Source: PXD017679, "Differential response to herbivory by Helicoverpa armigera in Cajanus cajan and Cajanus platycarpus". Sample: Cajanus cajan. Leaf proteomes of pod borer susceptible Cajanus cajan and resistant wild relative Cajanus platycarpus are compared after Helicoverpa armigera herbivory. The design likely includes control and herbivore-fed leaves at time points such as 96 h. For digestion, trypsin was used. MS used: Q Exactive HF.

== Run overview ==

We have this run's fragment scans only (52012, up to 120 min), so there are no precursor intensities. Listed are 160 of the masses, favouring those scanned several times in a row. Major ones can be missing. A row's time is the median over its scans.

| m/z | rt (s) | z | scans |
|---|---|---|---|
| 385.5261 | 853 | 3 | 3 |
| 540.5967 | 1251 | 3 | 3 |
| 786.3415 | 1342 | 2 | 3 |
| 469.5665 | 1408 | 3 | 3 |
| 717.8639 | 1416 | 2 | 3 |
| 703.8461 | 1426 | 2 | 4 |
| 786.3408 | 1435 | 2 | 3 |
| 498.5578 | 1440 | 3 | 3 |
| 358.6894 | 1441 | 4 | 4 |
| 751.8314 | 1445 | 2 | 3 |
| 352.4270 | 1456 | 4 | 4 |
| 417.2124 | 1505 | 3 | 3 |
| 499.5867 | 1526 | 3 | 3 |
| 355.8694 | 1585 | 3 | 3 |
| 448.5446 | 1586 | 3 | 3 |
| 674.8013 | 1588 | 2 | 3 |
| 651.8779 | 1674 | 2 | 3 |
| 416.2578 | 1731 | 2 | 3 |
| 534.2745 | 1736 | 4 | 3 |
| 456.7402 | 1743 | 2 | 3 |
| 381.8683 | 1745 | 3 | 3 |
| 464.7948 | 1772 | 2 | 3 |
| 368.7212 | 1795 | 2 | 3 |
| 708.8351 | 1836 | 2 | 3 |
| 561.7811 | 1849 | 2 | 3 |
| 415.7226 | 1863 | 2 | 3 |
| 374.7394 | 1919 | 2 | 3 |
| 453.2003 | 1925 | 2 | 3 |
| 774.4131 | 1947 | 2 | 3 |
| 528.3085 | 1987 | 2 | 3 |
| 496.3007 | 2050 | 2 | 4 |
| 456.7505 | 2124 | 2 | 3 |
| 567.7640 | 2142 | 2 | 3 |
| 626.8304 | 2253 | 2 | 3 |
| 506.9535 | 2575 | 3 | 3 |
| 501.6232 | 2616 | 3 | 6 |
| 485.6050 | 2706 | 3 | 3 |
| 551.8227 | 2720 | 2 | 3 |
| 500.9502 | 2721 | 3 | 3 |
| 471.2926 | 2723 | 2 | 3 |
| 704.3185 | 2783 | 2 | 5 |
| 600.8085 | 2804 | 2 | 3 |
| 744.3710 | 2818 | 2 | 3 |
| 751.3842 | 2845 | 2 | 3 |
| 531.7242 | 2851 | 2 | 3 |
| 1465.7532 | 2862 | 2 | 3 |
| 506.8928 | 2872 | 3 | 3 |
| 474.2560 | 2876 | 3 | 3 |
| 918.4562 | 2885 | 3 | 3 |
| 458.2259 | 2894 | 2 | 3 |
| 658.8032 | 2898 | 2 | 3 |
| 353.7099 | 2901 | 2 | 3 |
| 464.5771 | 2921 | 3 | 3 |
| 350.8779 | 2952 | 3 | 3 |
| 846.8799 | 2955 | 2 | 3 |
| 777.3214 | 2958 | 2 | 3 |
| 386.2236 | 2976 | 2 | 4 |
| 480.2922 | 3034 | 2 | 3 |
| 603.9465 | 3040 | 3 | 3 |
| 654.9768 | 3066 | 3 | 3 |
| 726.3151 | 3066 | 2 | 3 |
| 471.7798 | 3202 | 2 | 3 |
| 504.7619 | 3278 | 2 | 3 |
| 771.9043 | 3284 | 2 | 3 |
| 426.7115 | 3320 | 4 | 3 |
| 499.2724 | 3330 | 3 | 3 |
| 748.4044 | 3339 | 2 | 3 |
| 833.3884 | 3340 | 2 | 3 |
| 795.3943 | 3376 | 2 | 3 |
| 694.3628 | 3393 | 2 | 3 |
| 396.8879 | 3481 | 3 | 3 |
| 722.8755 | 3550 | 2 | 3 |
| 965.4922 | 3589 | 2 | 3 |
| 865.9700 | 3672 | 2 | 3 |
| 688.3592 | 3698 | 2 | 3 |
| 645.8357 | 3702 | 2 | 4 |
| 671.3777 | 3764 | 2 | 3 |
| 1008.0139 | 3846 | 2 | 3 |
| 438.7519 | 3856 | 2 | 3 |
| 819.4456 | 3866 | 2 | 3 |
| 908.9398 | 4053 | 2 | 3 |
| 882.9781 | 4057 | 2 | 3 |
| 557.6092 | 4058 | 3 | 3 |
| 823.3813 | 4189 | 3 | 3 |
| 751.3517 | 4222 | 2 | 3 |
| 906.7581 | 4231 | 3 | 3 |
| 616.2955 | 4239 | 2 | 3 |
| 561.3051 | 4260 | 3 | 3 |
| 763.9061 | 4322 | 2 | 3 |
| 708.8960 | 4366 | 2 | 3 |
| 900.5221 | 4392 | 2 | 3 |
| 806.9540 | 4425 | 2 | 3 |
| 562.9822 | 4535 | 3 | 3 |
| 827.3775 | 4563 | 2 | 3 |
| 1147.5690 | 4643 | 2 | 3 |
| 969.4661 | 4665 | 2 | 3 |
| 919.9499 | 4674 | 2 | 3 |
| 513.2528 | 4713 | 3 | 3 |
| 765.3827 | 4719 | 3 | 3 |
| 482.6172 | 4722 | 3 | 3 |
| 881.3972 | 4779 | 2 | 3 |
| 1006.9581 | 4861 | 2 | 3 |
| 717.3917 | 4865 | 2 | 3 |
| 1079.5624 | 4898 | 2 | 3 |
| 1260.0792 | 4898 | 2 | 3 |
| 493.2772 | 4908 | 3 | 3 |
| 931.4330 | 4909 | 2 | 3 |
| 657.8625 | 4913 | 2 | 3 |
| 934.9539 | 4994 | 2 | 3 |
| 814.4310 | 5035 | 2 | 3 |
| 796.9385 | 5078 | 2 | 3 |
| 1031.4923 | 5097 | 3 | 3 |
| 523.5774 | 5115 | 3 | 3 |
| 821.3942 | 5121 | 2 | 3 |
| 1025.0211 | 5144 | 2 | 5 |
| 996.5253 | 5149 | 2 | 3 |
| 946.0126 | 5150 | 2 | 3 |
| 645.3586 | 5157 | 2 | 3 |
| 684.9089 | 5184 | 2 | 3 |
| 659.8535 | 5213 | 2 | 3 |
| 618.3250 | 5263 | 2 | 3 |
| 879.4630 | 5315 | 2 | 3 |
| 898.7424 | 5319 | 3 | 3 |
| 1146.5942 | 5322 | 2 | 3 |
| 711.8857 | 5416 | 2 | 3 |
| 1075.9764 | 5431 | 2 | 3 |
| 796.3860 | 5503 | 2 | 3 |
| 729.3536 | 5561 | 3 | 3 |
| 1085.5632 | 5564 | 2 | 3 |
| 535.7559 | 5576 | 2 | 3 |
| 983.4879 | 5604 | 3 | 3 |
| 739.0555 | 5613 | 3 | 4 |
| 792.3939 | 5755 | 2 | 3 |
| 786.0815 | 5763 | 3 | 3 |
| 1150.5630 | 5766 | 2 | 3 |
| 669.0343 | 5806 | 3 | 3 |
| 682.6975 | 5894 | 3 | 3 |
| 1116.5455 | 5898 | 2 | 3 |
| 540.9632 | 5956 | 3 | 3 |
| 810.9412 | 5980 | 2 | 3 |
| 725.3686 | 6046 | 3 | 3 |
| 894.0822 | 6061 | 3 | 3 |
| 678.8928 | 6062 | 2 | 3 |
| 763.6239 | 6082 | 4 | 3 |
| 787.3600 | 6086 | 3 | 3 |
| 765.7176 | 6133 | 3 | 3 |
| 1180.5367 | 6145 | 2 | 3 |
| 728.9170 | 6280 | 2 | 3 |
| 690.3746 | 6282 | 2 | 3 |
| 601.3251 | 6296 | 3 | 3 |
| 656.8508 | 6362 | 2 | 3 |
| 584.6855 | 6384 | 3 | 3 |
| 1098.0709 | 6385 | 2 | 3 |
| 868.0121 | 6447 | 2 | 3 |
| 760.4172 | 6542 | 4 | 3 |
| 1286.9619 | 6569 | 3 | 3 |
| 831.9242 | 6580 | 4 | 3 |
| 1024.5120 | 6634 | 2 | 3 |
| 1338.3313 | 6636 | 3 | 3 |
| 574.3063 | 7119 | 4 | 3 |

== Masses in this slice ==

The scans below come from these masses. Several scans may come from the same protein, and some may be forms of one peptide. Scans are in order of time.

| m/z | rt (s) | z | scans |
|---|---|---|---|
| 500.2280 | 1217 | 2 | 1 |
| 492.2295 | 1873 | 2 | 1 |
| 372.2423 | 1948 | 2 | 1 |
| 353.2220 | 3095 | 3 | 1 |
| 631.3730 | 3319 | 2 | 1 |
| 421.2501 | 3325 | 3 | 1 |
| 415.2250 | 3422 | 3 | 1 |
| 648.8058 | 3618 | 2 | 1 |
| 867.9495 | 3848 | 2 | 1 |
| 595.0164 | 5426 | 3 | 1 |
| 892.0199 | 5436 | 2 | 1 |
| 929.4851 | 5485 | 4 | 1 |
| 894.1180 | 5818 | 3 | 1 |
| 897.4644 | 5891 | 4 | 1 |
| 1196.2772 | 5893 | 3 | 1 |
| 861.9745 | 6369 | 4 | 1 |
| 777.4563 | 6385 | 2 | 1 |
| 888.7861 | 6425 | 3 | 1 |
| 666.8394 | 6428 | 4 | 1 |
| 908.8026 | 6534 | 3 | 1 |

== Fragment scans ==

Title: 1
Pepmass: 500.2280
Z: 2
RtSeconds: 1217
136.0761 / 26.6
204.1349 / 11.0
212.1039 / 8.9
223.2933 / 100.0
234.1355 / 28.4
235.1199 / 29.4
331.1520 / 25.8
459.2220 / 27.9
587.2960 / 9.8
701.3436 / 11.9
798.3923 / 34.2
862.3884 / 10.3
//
Assignment: HPNWNM[+15.9949]GK - 90%
Protein: 1-deoxy-D-xylulose-5-phosphate reductoisomerase (KK1_027159, A0A151S841)
Marked peaks: {"204.1349": "y2", "235.1199": "b2", "331.1520": "b3-H2O", "587.2960": "y5-CH4SO", "798.3923": "y7-CH4SO", "862.3884": "y7"}

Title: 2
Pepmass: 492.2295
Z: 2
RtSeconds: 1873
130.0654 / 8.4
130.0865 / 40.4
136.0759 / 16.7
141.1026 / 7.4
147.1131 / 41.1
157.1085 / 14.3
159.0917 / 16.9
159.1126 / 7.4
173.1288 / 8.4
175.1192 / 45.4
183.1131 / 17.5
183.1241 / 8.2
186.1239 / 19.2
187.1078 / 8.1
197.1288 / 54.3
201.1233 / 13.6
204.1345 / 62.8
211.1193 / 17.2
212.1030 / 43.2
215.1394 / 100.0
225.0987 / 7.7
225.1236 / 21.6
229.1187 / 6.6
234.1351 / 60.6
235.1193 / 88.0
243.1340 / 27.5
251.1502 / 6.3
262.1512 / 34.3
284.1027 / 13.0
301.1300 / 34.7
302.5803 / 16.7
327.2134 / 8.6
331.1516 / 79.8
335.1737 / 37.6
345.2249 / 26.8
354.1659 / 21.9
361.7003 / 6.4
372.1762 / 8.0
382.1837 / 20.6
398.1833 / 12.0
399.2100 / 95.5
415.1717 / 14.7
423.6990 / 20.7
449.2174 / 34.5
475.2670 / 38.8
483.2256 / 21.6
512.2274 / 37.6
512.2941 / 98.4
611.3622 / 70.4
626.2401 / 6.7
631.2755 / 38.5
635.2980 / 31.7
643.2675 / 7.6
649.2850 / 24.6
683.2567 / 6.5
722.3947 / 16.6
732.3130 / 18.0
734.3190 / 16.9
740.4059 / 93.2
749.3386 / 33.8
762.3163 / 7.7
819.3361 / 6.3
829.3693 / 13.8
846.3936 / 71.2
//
Compared with scan 1, this peptide measures about 16.00 Da lighter. Recurring here: that scan's b2 and y2. Moved by the same mass: that scan's y7 to 846.3936.
Assignment: HPNWNMGK - 99%
Protein: 1-deoxy-D-xylulose-5-phosphate reductoisomerase (KK1_027159, A0A151S841)
Marked peaks: {"130.0865": "y1-NH3", "147.1131": "y1", "159.0917": "imm. W", "186.1239": "y2-H2O", "187.1078": "y2-NH3", "204.1345": "y2", "235.1193": "b2", "331.1516": "b3-H2O", "335.1737": "y3", "398.1833": "PNW internal", "415.1717": "NWN internal", "423.6990": "y7^2", "449.2174": "y4", "483.2256": "prec-H2O^2", "512.2274": "PNWN internal", "631.2755": "b5-H2O", "635.2980": "y5", "643.2675": "PNWNM internal", "649.2850": "b5", "732.3130": "y6-NH3", "749.3386": "y6", "762.3163": "b6-H2O", "819.3361": "b7-H2O", "829.3693": "y7-NH3", "846.3936": "y7"}

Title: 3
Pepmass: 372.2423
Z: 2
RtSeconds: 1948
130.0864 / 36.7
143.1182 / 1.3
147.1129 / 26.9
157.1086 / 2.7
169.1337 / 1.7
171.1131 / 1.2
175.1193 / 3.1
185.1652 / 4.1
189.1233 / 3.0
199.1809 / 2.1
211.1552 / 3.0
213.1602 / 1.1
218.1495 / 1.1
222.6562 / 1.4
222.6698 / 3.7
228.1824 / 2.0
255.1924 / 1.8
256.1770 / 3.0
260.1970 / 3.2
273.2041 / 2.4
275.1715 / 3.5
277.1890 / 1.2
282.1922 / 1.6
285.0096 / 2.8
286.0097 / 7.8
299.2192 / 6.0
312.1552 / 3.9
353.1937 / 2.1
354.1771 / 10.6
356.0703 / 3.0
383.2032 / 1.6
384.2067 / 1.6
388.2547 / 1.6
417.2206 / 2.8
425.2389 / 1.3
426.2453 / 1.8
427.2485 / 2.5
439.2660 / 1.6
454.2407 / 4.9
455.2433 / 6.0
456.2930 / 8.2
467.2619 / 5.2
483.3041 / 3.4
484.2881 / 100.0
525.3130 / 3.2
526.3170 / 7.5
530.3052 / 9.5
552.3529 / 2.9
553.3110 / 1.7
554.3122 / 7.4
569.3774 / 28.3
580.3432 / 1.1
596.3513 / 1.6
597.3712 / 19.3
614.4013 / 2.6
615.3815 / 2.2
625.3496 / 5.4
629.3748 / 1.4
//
Assignment: not identified

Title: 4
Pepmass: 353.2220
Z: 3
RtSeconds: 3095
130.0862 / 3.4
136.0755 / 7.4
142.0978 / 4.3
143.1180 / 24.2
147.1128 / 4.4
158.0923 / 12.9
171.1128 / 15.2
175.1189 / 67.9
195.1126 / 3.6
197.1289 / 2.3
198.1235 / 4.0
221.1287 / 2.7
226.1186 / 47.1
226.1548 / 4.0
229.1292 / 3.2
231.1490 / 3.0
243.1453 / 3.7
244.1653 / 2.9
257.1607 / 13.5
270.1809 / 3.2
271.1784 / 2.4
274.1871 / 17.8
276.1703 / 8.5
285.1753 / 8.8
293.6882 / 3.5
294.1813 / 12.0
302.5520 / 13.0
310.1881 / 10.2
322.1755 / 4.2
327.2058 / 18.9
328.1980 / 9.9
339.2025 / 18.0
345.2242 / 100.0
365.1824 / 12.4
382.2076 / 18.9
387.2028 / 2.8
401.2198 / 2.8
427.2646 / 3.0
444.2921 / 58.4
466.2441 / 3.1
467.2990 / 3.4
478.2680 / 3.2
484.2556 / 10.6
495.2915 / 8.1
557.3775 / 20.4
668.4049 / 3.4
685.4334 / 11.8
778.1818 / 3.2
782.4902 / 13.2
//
Assignment: FKPQLVAVR - 99%
Protein: 1-deoxy-D-xylulose-5-phosphate reductoisomerase (KK1_027159, A0A151S841)
Marked peaks: {"143.1180": "VA-CO internal", "158.0923": "y1-NH3", "171.1128": "VA internal", "175.1189": "y1", "198.1235": "PQ-CO internal", "226.1186": "PQ internal", "226.1548": "KP internal", "257.1607": "y2-NH3", "270.1809": "VAV internal", "274.1871": "y2", "276.1703": "b2", "328.1980": "y3-NH3", "339.2025": "PQL internal", "345.2242": "y3", "427.2646": "y4-NH3", "444.2921": "y4", "467.2990": "KPQL internal", "484.2556": "b4-NH3", "557.3775": "y5", "668.4049": "y6-NH3", "685.4334": "y6", "782.4902": "y7"}

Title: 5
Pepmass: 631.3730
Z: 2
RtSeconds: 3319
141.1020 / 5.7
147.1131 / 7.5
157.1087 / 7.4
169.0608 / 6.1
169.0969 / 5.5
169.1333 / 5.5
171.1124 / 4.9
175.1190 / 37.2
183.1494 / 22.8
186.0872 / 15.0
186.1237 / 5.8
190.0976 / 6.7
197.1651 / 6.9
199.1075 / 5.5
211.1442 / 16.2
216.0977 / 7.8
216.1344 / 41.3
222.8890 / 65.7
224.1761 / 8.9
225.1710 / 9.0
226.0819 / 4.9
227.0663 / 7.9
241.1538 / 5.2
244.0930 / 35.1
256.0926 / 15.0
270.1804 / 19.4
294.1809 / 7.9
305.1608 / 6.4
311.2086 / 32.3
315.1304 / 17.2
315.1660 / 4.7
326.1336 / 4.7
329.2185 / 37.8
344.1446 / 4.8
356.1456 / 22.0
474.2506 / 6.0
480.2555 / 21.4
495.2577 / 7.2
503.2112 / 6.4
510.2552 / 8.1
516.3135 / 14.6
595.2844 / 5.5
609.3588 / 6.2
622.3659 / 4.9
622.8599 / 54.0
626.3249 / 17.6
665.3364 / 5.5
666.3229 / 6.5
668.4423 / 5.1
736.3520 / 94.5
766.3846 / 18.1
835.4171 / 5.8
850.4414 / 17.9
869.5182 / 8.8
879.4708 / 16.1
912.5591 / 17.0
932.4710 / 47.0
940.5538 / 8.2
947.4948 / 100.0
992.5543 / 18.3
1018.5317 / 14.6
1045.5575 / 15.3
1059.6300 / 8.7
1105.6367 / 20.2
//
Assignment: RIILTASGGAFR - 99%
Protein: 1-deoxy-D-xylulose-5-phosphate reductoisomerase (KK1_027159, A0A151S841)
Marked peaks: {"157.1087": "y1-H2O", "175.1190": "y1", "305.1608": "y2-NH3", "622.3659": "prec-H2O^2", "622.8599": "prec-NH3^2", "665.3364": "y7", "668.4423": "b6", "766.3846": "y8", "869.5182": "b9", "879.4708": "y9", "912.5591": "a10", "940.5538": "b10", "992.5543": "y10", "1105.6367": "y11"}

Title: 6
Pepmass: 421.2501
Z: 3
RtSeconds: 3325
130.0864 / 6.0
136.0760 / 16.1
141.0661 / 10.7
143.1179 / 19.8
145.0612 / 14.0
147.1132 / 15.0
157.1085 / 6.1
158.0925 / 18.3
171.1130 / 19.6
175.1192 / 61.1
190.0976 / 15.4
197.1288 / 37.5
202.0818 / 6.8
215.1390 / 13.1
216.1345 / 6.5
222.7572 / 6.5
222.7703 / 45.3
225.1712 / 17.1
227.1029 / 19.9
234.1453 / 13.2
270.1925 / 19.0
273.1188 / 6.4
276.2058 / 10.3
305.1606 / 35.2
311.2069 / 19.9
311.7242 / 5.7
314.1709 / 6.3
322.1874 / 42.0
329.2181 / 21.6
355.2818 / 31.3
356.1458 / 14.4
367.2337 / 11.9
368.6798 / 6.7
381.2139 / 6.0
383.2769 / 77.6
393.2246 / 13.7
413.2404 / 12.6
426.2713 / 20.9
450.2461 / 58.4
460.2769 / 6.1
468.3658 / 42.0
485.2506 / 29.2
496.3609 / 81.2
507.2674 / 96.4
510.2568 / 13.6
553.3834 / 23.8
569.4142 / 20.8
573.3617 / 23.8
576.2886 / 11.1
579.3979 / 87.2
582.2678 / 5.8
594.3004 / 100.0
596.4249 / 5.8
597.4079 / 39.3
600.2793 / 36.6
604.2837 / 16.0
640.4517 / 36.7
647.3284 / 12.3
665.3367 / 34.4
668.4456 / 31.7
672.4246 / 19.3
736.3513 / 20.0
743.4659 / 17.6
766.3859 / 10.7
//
Same neutral mass as scan 5, at another charge and at about the same time. Recurring here: that scan's b6, y1, y7 and y8.
Assignment: RIILTASGGAFR - 99%
Protein: 1-deoxy-D-xylulose-5-phosphate reductoisomerase (KK1_027159, A0A151S841)
Marked peaks: {"145.0612": "SG internal", "157.1085": "y1-H2O", "158.0925": "y1-NH3", "175.1192": "y1", "197.1288": "LT-H2O internal", "202.0818": "SGG internal", "215.1390": "LT internal", "270.1925": "b2", "273.1188": "ASGG internal", "305.1606": "y2-NH3", "322.1874": "y2", "355.2818": "a3", "383.2769": "b3", "393.2246": "y3", "450.2461": "y4", "468.3658": "a4", "496.3609": "b4", "507.2674": "y5", "569.4142": "a5", "576.2886": "y6-H2O", "579.3979": "b5-H2O", "594.3004": "y6", "597.4079": "b5", "640.4517": "a6", "647.3284": "y7-H2O", "665.3367": "y7", "668.4456": "b6", "766.3859": "y8"}

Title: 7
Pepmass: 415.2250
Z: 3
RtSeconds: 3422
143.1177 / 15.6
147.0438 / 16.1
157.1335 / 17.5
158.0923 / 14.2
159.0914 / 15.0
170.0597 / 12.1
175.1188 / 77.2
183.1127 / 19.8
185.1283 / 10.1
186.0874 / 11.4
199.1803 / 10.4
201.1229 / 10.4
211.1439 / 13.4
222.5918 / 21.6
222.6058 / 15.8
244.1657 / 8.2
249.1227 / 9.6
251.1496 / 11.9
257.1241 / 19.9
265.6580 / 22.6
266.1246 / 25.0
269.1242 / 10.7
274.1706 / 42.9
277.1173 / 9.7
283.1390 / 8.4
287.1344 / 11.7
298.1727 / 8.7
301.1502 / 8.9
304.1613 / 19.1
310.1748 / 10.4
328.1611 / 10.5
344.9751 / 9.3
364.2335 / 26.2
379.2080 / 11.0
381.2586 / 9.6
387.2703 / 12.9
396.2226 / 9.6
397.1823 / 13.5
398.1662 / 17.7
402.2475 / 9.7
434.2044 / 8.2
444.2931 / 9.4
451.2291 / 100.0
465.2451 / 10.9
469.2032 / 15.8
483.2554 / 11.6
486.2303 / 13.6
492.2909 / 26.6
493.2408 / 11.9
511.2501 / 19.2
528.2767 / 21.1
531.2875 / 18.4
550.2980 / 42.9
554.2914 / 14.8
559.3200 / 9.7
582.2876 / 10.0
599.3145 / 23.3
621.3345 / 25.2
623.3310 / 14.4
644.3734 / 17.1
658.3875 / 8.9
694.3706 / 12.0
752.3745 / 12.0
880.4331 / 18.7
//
Assignment: LIHQMAVFER - 99%
Protein: Tyramine N-feruloyltransferase 4/11 (KK1_024547, A0A151SFP1)
Marked peaks: {"158.0923": "y1-NH3", "175.1188": "y1", "199.1803": "a2", "287.1344": "y2-NH3", "304.1613": "y2", "364.2335": "b3", "379.2080": "IHQ internal", "434.2044": "y3-NH3", "451.2291": "y3", "492.2909": "b4", "550.2980": "y4", "621.3345": "y5", "623.3310": "b5", "694.3706": "b6", "752.3745": "y6", "880.4331": "y7"}

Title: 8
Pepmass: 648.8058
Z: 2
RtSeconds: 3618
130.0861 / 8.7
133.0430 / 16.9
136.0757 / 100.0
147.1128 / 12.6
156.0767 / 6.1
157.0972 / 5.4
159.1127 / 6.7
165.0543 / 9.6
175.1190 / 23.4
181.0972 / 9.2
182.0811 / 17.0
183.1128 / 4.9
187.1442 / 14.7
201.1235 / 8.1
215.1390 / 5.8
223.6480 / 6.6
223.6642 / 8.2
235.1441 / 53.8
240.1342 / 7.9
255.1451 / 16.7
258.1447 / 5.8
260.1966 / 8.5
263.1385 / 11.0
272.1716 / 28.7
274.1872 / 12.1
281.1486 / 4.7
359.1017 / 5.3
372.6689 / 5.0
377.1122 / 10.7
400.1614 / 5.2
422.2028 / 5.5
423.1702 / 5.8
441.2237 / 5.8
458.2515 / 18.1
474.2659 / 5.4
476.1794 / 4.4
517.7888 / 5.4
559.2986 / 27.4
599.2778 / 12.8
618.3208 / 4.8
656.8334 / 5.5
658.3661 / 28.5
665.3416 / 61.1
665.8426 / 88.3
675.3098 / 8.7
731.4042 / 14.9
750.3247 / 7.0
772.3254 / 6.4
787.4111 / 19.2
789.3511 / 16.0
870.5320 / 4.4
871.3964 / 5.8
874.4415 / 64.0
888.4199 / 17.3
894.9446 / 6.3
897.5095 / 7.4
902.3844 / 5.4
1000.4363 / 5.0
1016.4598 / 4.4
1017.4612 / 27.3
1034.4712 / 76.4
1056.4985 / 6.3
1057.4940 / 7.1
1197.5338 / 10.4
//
Assignment: VYC[+57.0215]SEVTWPR - 99%
Protein: 1-deoxy-D-xylulose-5-phosphate reductoisomerase (KK1_027159, A0A151S841)
Marked peaks: {"133.0430": "imm. C(cam)", "136.0757": "imm. Y", "175.1190": "y1", "183.1128": "VT-H2O internal", "201.1235": "VT internal", "235.1441": "a2", "255.1451": "y2-NH3", "263.1385": "b2", "272.1716": "y2", "359.1017": "C[+57.0215]SE-H2O internal", "377.1122": "C[+57.0215]SE internal", "423.1702": "b3", "441.2237": "y3-NH3", "458.2515": "y3", "476.1794": "C[+57.0215]SEV internal", "559.2986": "y4", "658.3661": "y5", "787.4111": "y6", "874.4415": "y7", "1016.4598": "y8-H2O", "1034.4712": "y8", "1197.5338": "y9"}

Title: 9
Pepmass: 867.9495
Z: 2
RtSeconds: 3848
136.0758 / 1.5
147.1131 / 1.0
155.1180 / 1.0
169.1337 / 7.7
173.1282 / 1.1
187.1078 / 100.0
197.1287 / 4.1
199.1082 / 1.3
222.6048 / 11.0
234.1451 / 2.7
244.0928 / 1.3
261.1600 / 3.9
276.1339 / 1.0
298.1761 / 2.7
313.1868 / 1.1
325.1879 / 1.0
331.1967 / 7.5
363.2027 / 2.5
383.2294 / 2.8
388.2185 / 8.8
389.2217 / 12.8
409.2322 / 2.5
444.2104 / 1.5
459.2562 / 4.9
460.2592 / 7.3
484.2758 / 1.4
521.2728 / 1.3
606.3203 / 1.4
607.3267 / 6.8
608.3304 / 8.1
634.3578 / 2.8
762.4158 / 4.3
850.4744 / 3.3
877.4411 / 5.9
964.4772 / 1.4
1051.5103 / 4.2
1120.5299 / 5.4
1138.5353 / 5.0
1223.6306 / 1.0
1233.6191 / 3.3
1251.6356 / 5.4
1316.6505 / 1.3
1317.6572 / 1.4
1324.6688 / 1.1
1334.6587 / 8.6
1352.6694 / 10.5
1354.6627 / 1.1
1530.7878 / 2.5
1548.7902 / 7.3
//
Assignment: KYAASLQDSSSLTPVPA - 99%
Protein: 1-deoxy-D-xylulose-5-phosphate reductoisomerase (KK1_027159, A0A151S841)
Marked peaks: {"136.0758": "imm. Y", "169.1337": "PV-CO internal", "187.1078": "y2", "197.1287": "PV internal", "199.1082": "TP internal", "244.0928": "QD internal", "298.1761": "TPV internal", "363.2027": "b3", "383.2294": "y4", "444.2104": "SLQD internal", "484.2758": "y5", "521.2728": "b5", "634.3578": "b6", "762.4158": "b7", "877.4411": "b8", "964.4772": "b9", "1051.5103": "b10", "1120.5299": "b11-H2O", "1138.5353": "b11", "1233.6191": "b12-H2O", "1324.6688": "a13", "1334.6587": "b13-H2O", "1352.6694": "b13", "1530.7878": "b15-H2O", "1548.7902": "b15"}

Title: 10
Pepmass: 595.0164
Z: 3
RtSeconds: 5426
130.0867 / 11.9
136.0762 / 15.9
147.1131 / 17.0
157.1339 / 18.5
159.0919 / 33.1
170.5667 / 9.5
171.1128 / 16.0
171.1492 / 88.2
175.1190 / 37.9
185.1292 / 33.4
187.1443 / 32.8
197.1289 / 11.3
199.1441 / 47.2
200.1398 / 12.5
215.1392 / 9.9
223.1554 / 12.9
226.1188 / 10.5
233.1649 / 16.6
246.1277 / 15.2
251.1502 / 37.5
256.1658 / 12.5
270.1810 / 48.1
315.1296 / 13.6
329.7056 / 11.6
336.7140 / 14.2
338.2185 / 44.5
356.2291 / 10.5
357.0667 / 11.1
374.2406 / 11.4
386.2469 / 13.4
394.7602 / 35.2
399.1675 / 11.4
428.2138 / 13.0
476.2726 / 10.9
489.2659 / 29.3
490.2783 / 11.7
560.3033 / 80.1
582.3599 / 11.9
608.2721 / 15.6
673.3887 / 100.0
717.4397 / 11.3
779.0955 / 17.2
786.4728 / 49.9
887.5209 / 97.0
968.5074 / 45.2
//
Assignment: VVALAAGSNITLLADQVK - 99%
Protein: 1-deoxy-D-xylulose-5-phosphate reductoisomerase (KK1_027159, A0A151S841)
Marked peaks: {"130.0867": "y1-NH3", "147.1131": "y1", "157.1339": "AL-CO internal", "171.1128": "VA internal", "171.1492": "a2", "185.1292": "AL internal", "187.1443": "IT-CO internal", "197.1289": "IT-H2O internal", "199.1441": "b2", "215.1392": "IT internal", "256.1658": "ALA internal", "270.1810": "b3", "315.1296": "ADQ internal", "356.2291": "y3-H2O", "374.2406": "y3", "428.2138": "LADQ internal", "489.2659": "y4", "560.3033": "y5", "582.3599": "b7", "673.3887": "y6", "786.4728": "y7", "887.5209": "y8"}

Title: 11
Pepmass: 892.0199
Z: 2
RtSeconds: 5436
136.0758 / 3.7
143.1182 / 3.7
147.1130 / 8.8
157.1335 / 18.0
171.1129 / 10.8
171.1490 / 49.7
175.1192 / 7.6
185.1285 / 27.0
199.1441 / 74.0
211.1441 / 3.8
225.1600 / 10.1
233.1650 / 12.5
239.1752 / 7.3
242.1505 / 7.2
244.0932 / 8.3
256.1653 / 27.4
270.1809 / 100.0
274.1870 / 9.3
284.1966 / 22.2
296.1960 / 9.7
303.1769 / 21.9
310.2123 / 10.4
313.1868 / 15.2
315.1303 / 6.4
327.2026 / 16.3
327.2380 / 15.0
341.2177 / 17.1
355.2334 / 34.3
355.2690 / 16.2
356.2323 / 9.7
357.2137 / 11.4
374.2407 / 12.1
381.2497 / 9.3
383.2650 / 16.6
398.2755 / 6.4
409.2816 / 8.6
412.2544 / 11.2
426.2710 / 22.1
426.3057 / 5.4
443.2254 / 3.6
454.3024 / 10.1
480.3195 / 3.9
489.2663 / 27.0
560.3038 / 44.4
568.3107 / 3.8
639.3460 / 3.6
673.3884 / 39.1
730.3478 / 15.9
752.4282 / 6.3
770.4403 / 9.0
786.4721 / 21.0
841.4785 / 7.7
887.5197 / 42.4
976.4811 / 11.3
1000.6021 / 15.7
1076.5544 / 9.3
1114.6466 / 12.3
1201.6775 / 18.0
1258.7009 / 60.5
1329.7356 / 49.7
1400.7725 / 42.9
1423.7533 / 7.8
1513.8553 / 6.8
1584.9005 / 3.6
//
The same neutral mass as scan 10, at another charge and at about the same time. Shared peaks include that scan's b3, y1, y3, y4, y5, y6, y7 and y8.
Assignment: VVALAAGSNITLLADQVK - 99%
Protein: 1-deoxy-D-xylulose-5-phosphate reductoisomerase (KK1_027159, A0A151S841)
Marked peaks: {"143.1182": "VA-CO internal", "147.1130": "y1", "157.1335": "AL-CO internal", "171.1129": "VA internal", "171.1490": "a2", "185.1285": "AL internal", "199.1441": "b2", "244.0932": "DQ internal", "256.1653": "ALA internal", "270.1809": "b3", "284.1966": "VAL internal", "313.1868": "LAAG internal", "315.1303": "ADQ internal", "327.2026": "ALAA internal", "355.2334": "VALA internal", "355.2690": "a4", "357.2137": "y3-NH3", "374.2407": "y3", "383.2650": "b4", "426.3057": "a5", "454.3024": "b5", "489.2663": "y4", "560.3038": "y5", "673.3884": "y6", "786.4721": "y7", "887.5197": "y8", "1000.6021": "y9", "1114.6466": "y10", "1201.6775": "y11", "1258.7009": "y12", "1329.7356": "y13", "1400.7725": "y14", "1513.8553": "y15", "1584.9005": "y16"}

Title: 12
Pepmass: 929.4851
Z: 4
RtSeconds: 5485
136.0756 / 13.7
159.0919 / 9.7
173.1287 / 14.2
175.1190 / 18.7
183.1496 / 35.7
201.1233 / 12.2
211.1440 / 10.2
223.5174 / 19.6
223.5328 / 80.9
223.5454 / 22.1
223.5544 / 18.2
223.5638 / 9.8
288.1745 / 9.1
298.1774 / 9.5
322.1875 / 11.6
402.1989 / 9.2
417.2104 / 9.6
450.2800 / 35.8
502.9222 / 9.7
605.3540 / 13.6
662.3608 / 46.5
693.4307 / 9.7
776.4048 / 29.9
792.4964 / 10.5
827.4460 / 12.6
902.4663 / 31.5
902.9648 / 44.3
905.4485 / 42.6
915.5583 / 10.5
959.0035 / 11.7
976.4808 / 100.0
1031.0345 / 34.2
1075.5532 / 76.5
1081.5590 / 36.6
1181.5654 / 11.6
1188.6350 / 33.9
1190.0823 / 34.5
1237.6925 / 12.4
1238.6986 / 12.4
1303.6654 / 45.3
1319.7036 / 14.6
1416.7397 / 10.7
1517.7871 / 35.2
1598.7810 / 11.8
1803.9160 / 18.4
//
Assignment: KTWEGPKPISIVGC[+57.0215]TGSIGTQTLDIVAENPDKFR - 99%
Protein: 1-deoxy-D-xylulose-5-phosphate reductoisomerase (KK1_027159, A0A151S841)
Marked peaks: {"159.0919": "imm. W", "173.1287": "IS-CO internal", "175.1190": "y1", "183.1496": "PI-CO internal", "201.1233": "IS internal", "211.1440": "PI internal", "298.1774": "PIS internal", "322.1875": "y2", "450.2800": "y3", "662.3608": "y5", "776.4048": "y6", "827.4460": "b7", "902.4663": "y16^2", "902.9648": "y16^2 13C", "905.4485": "y7", "959.0035": "y17^2", "976.4808": "y8", "1031.0345": "y19^2", "1075.5532": "y9", "1081.5590": "y20^2", "1181.5654": "y22-NH3^2", "1188.6350": "y10", "1190.0823": "y22^2", "1237.6925": "b11", "1238.6986": "b11 13C", "1303.6654": "y11", "1416.7397": "y12", "1517.7871": "y13", "1803.9160": "y16"}

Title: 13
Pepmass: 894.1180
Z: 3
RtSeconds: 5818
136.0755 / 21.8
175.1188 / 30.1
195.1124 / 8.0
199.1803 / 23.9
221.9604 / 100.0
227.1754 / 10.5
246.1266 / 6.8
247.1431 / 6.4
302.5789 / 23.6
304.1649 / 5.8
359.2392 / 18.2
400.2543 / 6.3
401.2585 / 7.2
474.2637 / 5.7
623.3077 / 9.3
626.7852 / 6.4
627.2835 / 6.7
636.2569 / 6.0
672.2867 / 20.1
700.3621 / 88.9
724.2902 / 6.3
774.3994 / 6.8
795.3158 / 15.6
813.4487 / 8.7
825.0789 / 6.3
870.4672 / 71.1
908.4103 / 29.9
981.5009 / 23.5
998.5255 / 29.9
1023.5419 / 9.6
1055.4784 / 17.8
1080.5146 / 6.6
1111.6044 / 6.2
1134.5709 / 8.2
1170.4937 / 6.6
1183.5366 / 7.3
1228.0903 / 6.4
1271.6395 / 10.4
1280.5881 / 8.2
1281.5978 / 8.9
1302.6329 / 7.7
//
Assignment: ILPADSEHSAIFQC[+57.0215]IQGLPEDALR - 90%
Protein: 1-deoxy-D-xylulose-5-phosphate reductoisomerase (KK1_027159, A0A151S841)
Marked peaks: {"175.1188": "y1", "199.1803": "a2", "227.1754": "b2", "359.2392": "y3", "474.2637": "y4", "700.3621": "y6", "813.4487": "y7", "870.4672": "y8", "981.5009": "y9-NH3", "998.5255": "y9", "1111.6044": "y10", "1134.5709": "b11", "1271.6395": "y11"}

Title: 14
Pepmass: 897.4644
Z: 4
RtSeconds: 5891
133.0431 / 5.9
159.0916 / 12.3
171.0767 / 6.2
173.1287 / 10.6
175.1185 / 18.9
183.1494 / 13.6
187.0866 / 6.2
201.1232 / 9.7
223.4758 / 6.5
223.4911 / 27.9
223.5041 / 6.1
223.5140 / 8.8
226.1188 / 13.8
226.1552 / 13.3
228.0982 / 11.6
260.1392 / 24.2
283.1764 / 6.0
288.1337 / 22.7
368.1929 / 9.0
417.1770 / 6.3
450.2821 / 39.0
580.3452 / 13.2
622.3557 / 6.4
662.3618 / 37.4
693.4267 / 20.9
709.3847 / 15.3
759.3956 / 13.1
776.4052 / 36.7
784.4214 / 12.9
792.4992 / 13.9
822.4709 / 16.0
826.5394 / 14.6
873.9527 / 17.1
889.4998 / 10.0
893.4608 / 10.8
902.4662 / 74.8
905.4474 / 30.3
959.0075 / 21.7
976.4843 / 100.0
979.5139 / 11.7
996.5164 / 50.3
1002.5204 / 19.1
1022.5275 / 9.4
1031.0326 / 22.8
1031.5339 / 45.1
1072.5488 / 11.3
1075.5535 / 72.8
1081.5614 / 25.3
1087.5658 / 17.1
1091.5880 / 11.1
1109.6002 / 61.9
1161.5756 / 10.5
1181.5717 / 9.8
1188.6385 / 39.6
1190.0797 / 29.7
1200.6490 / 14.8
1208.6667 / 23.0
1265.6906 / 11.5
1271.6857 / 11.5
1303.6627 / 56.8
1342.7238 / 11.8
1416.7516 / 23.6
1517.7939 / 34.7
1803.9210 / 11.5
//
Relative to scan 12, the neutral mass is about 128.08 Da lighter. Recurring here: that scan's y12, y13, y16, y16^2, y17^2, y19^2, y20^2 and y22^2. Shifted by that mass: scan 12's b11 to 1109.6002 (b10 here).
Assignment: TWEGPKPISIVGC[+57.0215]TGSIGTQTLDIVAENPDKFR - 99%
Protein: 1-deoxy-D-xylulose-5-phosphate reductoisomerase (KK1_027159, A0A151S841)
Marked peaks: {"133.0431": "imm. C(cam)", "159.0916": "imm. W", "173.1287": "IS-CO internal", "175.1185": "y1", "201.1232": "IS internal", "226.1552": "PK internal", "260.1392": "a2", "283.1764": "GPK internal", "288.1337": "b2", "417.1770": "b3", "450.2821": "y3", "662.3618": "y5", "759.3956": "y13^2", "776.4052": "y6", "873.9527": "y15^2", "893.4608": "y25^3", "902.4662": "y16^2", "905.4474": "y7", "959.0075": "y17^2", "976.4843": "y8", "996.5164": "b9", "1002.5204": "y18^2", "1022.5275": "y19-NH3^2", "1031.0326": "y19^2", "1031.5339": "y19^2 13C", "1072.5488": "y20-H2O^2", "1075.5535": "y9", "1081.5614": "y20^2", "1091.5880": "b10-H2O", "1109.6002": "b10", "1161.5756": "y21^2", "1181.5717": "y22-NH3^2", "1188.6385": "y10", "1190.0797": "y22^2", "1208.6667": "b11", "1265.6906": "b12", "1303.6627": "y11", "1416.7516": "y12", "1517.7939": "y13", "1803.9210": "y16"}

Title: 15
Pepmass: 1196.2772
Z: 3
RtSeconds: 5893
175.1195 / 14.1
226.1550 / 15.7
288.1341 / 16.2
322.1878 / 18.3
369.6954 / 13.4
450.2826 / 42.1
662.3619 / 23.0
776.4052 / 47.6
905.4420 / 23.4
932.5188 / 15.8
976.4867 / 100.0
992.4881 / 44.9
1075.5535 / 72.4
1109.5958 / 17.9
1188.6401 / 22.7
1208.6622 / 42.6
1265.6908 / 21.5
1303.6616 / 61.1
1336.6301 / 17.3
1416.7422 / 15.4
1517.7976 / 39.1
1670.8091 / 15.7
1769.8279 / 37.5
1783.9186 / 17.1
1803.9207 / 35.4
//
The same neutral mass as scan 14, in a different charge state and at about the same time. Shared peaks include scan 14's y7, y8, y9, y10, y11, y12, y13 and y16.
Assignment: TWEGPKPISIVGC[+57.0215]TGSIGTQTLDIVAENPDKFR - 99%
Protein: 1-deoxy-D-xylulose-5-phosphate reductoisomerase (KK1_027159, A0A151S841)
Marked peaks: {"175.1195": "y1", "226.1550": "PK internal", "288.1341": "b2", "322.1878": "y2", "450.2826": "y3", "662.3619": "y5", "776.4052": "y6", "905.4420": "y7", "976.4867": "y8", "1075.5535": "y9", "1109.5958": "b10", "1188.6401": "y10", "1208.6622": "b11", "1265.6908": "b12", "1303.6616": "y11", "1416.7422": "y12", "1517.7976": "y13", "1670.8091": "b16", "1783.9186": "b17", "1803.9207": "y16"}

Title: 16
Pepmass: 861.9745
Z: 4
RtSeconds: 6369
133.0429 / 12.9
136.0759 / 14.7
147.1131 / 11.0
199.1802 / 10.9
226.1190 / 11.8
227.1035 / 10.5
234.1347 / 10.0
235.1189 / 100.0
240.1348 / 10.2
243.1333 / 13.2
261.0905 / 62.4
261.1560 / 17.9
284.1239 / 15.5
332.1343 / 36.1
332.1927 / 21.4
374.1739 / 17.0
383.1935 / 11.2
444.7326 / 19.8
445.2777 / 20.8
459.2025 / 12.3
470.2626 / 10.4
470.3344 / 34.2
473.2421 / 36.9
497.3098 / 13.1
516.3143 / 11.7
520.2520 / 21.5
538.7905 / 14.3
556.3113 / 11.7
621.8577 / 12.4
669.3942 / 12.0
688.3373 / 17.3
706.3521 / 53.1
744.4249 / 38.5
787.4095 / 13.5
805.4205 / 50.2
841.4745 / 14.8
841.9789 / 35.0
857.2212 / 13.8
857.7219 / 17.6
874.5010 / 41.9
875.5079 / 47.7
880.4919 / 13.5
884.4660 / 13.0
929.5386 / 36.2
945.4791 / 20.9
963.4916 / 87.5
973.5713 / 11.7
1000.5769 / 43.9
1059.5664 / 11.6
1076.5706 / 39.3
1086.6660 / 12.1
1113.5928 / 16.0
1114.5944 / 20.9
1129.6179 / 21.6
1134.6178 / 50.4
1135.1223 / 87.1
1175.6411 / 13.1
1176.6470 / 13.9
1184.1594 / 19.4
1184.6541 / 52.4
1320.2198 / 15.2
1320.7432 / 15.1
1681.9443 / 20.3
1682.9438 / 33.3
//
Assignment: HPDAVSVVTGIVGC[+57.0215]AGLKPTVAAIEAGKDIALANK with an M+2 precursor - 99%
Protein: 1-deoxy-D-xylulose-5-phosphate reductoisomerase (KK1_027159, A0A151S841)
Marked peaks: {"133.0429": "imm. C(cam)", "147.1131": "y1", "235.1189": "b2", "243.1333": "IE internal", "261.1560": "y2", "284.1239": "PDA internal", "332.1343": "b3-H2O", "332.1927": "y3", "383.1935": "PDAV internal", "444.7326": "b9-H2O^2", "445.2777": "y4", "473.2421": "b10-H2O^2", "516.3143": "y5", "520.2520": "b5", "538.7905": "b11^2", "556.3113": "y11-H2O^2", "621.8577": "y12^2", "688.3373": "b7-H2O", "706.3521": "b7", "744.4249": "y7", "787.4095": "b8-H2O", "805.4205": "b8", "841.4745": "y17^2", "841.9789": "y17^2 13C", "857.2212": "prec-NH3^4", "929.5386": "y9", "945.4791": "b10-H2O", "963.4916": "b10", "1000.5769": "y10", "1076.5706": "b11", "1129.6179": "y11", "1134.6178": "y23^2", "1135.1223": "y23^2 13C", "1175.6411": "b12", "1176.6470": "b12 13C", "1184.1594": "y24^2", "1184.6541": "y24^2 13C", "1681.9443": "y17", "1682.9438": "y17 13C"}

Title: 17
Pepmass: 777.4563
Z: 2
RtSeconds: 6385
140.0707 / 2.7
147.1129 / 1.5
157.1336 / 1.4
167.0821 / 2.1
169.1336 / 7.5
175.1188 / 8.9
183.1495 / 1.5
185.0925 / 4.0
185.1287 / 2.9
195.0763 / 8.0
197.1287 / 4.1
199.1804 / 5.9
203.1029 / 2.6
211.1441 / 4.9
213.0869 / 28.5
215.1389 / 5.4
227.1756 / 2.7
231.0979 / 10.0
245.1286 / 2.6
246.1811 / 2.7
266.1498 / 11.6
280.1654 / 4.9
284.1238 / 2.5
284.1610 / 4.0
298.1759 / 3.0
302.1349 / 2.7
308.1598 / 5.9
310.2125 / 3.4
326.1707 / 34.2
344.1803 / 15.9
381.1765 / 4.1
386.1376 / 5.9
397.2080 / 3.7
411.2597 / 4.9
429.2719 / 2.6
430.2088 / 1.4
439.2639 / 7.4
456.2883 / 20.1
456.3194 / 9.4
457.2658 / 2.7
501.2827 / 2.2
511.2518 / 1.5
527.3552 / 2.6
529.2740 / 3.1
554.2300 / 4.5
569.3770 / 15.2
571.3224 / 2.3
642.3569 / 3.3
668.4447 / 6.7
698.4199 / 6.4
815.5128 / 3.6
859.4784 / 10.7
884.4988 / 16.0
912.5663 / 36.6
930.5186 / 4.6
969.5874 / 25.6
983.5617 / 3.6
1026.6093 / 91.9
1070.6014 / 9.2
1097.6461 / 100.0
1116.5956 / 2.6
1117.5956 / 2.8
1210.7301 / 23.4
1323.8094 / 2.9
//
Assignment: ETLIAGGPFVLPLAR - 99%
Protein: 1-deoxy-D-xylulose-5-phosphate reductoisomerase (KK1_027159, A0A151S841)
Marked peaks: {"157.1336": "IA-CO internal", "175.1188": "y1", "183.1495": "LP-CO internal", "185.1287": "IA internal", "197.1287": "TL-H2O internal", "199.1804": "LI-CO internal", "203.1029": "a2", "211.1441": "LP internal", "213.0869": "b2-H2O", "215.1389": "TL internal", "227.1756": "LI internal", "231.0979": "b2", "245.1286": "PF internal", "310.2125": "VLP internal", "326.1707": "b3-H2O", "344.1803": "b3", "429.2719": "a4", "439.2639": "y4-NH3", "456.2883": "y4", "457.2658": "b4", "569.3770": "y5", "668.4447": "y6", "815.5128": "y7", "912.5663": "y8", "969.5874": "y9", "1026.6093": "y10", "1097.6461": "y11", "1210.7301": "y12", "1323.8094": "y13"}

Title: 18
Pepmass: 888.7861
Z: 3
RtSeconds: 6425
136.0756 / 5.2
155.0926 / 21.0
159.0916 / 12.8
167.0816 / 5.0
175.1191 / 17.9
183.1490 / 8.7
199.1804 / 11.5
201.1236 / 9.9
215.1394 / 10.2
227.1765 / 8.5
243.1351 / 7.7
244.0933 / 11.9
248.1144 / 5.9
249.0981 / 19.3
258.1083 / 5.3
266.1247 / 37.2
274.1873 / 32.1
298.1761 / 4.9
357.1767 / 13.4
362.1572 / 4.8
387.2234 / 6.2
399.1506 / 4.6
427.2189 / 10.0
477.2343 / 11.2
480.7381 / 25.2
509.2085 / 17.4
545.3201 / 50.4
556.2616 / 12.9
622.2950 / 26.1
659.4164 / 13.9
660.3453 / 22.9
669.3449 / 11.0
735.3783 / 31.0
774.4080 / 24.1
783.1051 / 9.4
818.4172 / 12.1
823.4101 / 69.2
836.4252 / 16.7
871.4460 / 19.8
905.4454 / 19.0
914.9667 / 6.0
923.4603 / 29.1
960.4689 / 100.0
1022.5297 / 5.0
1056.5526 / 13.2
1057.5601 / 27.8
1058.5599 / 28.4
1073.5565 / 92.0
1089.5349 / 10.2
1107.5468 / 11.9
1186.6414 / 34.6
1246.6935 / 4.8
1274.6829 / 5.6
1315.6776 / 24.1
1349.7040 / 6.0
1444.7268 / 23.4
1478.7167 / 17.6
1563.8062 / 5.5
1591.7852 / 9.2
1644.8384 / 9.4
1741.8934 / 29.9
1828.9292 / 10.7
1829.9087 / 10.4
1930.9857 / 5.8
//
Assignment: HQNELLTSPSLEEIIHYDLWAR - 99%
Protein: 1-deoxy-D-xylulose-5-phosphate reductoisomerase (KK1_027159, A0A151S841)
Marked peaks: {"136.0756": "imm. Y", "159.0916": "imm. W", "175.1191": "y1", "199.1804": "LL-CO internal", "201.1236": "SL internal", "215.1394": "LT internal", "227.1765": "LL internal", "243.1351": "EL internal", "244.0933": "NE internal", "248.1144": "b2-H2O", "249.0981": "b2-NH3", "266.1247": "b2", "298.1761": "PSL internal", "357.1767": "NEL internal", "362.1572": "b3-H2O", "427.2189": "PSLE internal", "480.7381": "y7^2", "509.2085": "b4", "545.3201": "y4", "556.2616": "PSLEE internal", "622.2950": "b5", "660.3453": "y5", "669.3449": "PSLEEI internal", "735.3783": "b6", "818.4172": "b7-H2O", "823.4101": "y6", "836.4252": "b7", "871.4460": "y14^2", "905.4454": "b8-H2O", "914.9667": "y15^2", "923.4603": "b8", "960.4689": "y7", "1073.5565": "y8", "1089.5349": "b10-H2O", "1107.5468": "b10", "1186.6414": "y9", "1315.6776": "y10", "1444.7268": "y11", "1478.7167": "b13", "1563.8062": "a14", "1591.7852": "b14", "1644.8384": "y13", "1741.8934": "y14", "1828.9292": "y15"}

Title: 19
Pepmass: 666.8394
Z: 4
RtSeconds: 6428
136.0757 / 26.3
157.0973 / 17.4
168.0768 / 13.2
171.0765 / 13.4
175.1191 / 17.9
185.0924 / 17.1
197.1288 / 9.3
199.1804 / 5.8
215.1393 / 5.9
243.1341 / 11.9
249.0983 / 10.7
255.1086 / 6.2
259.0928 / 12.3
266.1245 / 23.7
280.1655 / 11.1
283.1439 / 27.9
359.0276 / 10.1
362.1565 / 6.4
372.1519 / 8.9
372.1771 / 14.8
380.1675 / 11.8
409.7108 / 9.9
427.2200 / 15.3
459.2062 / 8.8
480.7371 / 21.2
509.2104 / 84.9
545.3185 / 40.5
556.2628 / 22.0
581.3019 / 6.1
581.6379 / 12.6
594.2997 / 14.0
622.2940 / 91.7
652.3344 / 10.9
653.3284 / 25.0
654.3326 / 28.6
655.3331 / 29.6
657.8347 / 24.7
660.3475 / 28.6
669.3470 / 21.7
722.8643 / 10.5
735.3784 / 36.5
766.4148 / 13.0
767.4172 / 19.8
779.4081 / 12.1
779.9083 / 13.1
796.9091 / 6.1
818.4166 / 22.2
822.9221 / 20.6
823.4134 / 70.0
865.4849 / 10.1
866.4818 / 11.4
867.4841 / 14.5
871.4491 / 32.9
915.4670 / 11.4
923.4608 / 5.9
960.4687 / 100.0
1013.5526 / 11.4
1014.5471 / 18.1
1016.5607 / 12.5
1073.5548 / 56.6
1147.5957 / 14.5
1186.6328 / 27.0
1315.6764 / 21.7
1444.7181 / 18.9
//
Same neutral mass as scan 18, in a different charge state and at about the same time. The peaks in common include scan 18's y6, y7, y7^2, y8, y9, y10, y11 and y14^2.
Assignment: HQNELLTSPSLEEIIHYDLWAR - 99%
Protein: 1-deoxy-D-xylulose-5-phosphate reductoisomerase (KK1_027159, A0A151S841)
Marked peaks: {"136.0757": "imm. Y", "157.0973": "SP-CO internal", "175.1191": "y1", "185.0924": "SP internal", "197.1288": "LT-H2O internal", "215.1393": "LT internal", "243.1341": "EL internal", "249.0983": "b2-NH3", "255.1086": "b4^2", "259.0928": "EE internal", "266.1245": "b2", "362.1565": "b3-H2O", "372.1519": "QNE internal", "372.1771": "LEE internal", "380.1675": "b3", "409.7108": "b7-H2O^2", "427.2200": "PSLE internal", "459.2062": "SLEE internal", "480.7371": "y7^2", "509.2104": "b4", "545.3185": "y4", "556.2628": "PSLEE internal", "581.3019": "y14^3", "581.6379": "y14^3 13C", "594.2997": "a5", "622.2940": "b5", "660.3475": "y5", "669.3470": "PSLEEI internal", "722.8643": "y11^2", "735.3784": "b6", "779.4081": "y12^2", "779.9083": "y12^2 13C", "818.4166": "b7-H2O", "822.9221": "y13^2", "823.4134": "y6", "871.4491": "y14^2", "923.4608": "b8", "960.4687": "y7", "1073.5548": "y8", "1186.6328": "y9", "1315.6764": "y10", "1444.7181": "y11"}

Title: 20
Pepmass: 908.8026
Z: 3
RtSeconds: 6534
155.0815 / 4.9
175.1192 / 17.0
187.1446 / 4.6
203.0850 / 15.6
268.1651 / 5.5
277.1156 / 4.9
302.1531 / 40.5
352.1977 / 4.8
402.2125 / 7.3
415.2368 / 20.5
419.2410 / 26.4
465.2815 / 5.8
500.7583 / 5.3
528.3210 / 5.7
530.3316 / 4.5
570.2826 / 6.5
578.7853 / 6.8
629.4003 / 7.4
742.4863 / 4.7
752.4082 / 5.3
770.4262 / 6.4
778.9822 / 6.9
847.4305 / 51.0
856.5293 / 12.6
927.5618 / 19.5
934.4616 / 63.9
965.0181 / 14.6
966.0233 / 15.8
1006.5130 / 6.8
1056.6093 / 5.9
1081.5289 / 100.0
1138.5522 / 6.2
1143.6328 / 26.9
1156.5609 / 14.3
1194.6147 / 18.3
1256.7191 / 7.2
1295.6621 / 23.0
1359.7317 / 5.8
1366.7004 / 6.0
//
Assignment: LTHLFSATESSLAATLFSPTTEPFR - 99%
Protein: Tyramine N-feruloyltransferase 4/11 (KK1_024547, A0A151SFP1)
Marked peaks: {"175.1192": "y1", "187.1446": "a2", "352.1977": "b3", "402.2125": "y3-NH3", "419.2410": "y3", "465.2815": "b4", "500.7583": "b9^2", "578.7853": "b11-H2O^2", "752.4082": "b7-H2O", "770.4262": "b7", "847.4305": "y7", "934.4616": "y8", "1081.5289": "y9", "1156.5609": "b11-H2O", "1194.6147": "y10", "1295.6621": "y11", "1366.7004": "y12"}

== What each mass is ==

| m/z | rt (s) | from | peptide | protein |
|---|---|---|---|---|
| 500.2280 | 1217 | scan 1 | HPNWNM[+15.9949]GK | 1-deoxy-D-xylulose-5-phosphate reductoisomerase (A0A151S841) |
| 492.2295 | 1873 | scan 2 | HPNWNMGK | 1-deoxy-D-xylulose-5-phosphate reductoisomerase (A0A151S841) |
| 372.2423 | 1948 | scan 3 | not assigned | - |
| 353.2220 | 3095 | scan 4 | FKPQLVAVR | 1-deoxy-D-xylulose-5-phosphate reductoisomerase (A0A151S841) |
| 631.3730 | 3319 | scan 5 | RIILTASGGAFR | 1-deoxy-D-xylulose-5-phosphate reductoisomerase (A0A151S841) |
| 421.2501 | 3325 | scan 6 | RIILTASGGAFR | 1-deoxy-D-xylulose-5-phosphate reductoisomerase (A0A151S841) |
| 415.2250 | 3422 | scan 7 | LIHQMAVFER | Tyramine N-feruloyltransferase 4/11 (A0A151SFP1) |
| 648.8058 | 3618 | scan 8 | VYC[+57.0215]SEVTWPR | 1-deoxy-D-xylulose-5-phosphate reductoisomerase (A0A151S841) |
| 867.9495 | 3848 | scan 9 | KYAASLQDSSSLTPVPA | 1-deoxy-D-xylulose-5-phosphate reductoisomerase (A0A151S841) |
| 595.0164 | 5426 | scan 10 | VVALAAGSNITLLADQVK | 1-deoxy-D-xylulose-5-phosphate reductoisomerase (A0A151S841) |
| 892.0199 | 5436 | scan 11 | VVALAAGSNITLLADQVK | 1-deoxy-D-xylulose-5-phosphate reductoisomerase (A0A151S841) |
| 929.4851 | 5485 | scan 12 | KTWEGPKPISIVGC[+57.0215]TGSIGTQTLDIVAENPDKFR | 1-deoxy-D-xylulose-5-phosphate reductoisomerase (A0A151S841) |
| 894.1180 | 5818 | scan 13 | ILPADSEHSAIFQC[+57.0215]IQGLPEDALR | 1-deoxy-D-xylulose-5-phosphate reductoisomerase (A0A151S841) |
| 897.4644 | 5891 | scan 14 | TWEGPKPISIVGC[+57.0215]TGSIGTQTLDIVAENPDKFR | 1-deoxy-D-xylulose-5-phosphate reductoisomerase (A0A151S841) |
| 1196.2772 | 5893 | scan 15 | TWEGPKPISIVGC[+57.0215]TGSIGTQTLDIVAENPDKFR | 1-deoxy-D-xylulose-5-phosphate reductoisomerase (A0A151S841) |
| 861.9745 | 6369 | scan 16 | HPDAVSVVTGIVGC[+57.0215]AGLKPTVAAIEAGKDIALANK with an M+2 precursor | 1-deoxy-D-xylulose-5-phosphate reductoisomerase (A0A151S841) |
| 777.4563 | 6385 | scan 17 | ETLIAGGPFVLPLAR | 1-deoxy-D-xylulose-5-phosphate reductoisomerase (A0A151S841) |
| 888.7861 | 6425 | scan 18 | HQNELLTSPSLEEIIHYDLWAR | 1-deoxy-D-xylulose-5-phosphate reductoisomerase (A0A151S841) |
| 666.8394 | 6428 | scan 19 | HQNELLTSPSLEEIIHYDLWAR | 1-deoxy-D-xylulose-5-phosphate reductoisomerase (A0A151S841) |
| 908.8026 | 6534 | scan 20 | LTHLFSATESSLAATLFSPTTEPFR | Tyramine N-feruloyltransferase 4/11 (A0A151SFP1) |

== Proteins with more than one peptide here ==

- Scans 1, 2, 4, 5, 6, 8, 9, 10, 11, 12, 13, 14, 15, 16, 17, 18 and 19: 12 peptides of 1-deoxy-D-xylulose-5-phosphate reductoisomerase (KK1_027159, A0A151S841). These scans cover residues 70-121, 123-131, 165-214, 220-255, 273-280, 354-363 and 434-472 of its 472 residues.
- Scans 7 and 20: 2 peptides of Tyramine N-feruloyltransferase 4/11 (KK1_024547, A0A151SFP1). These scans cover residues 48-82 of its 235 residues.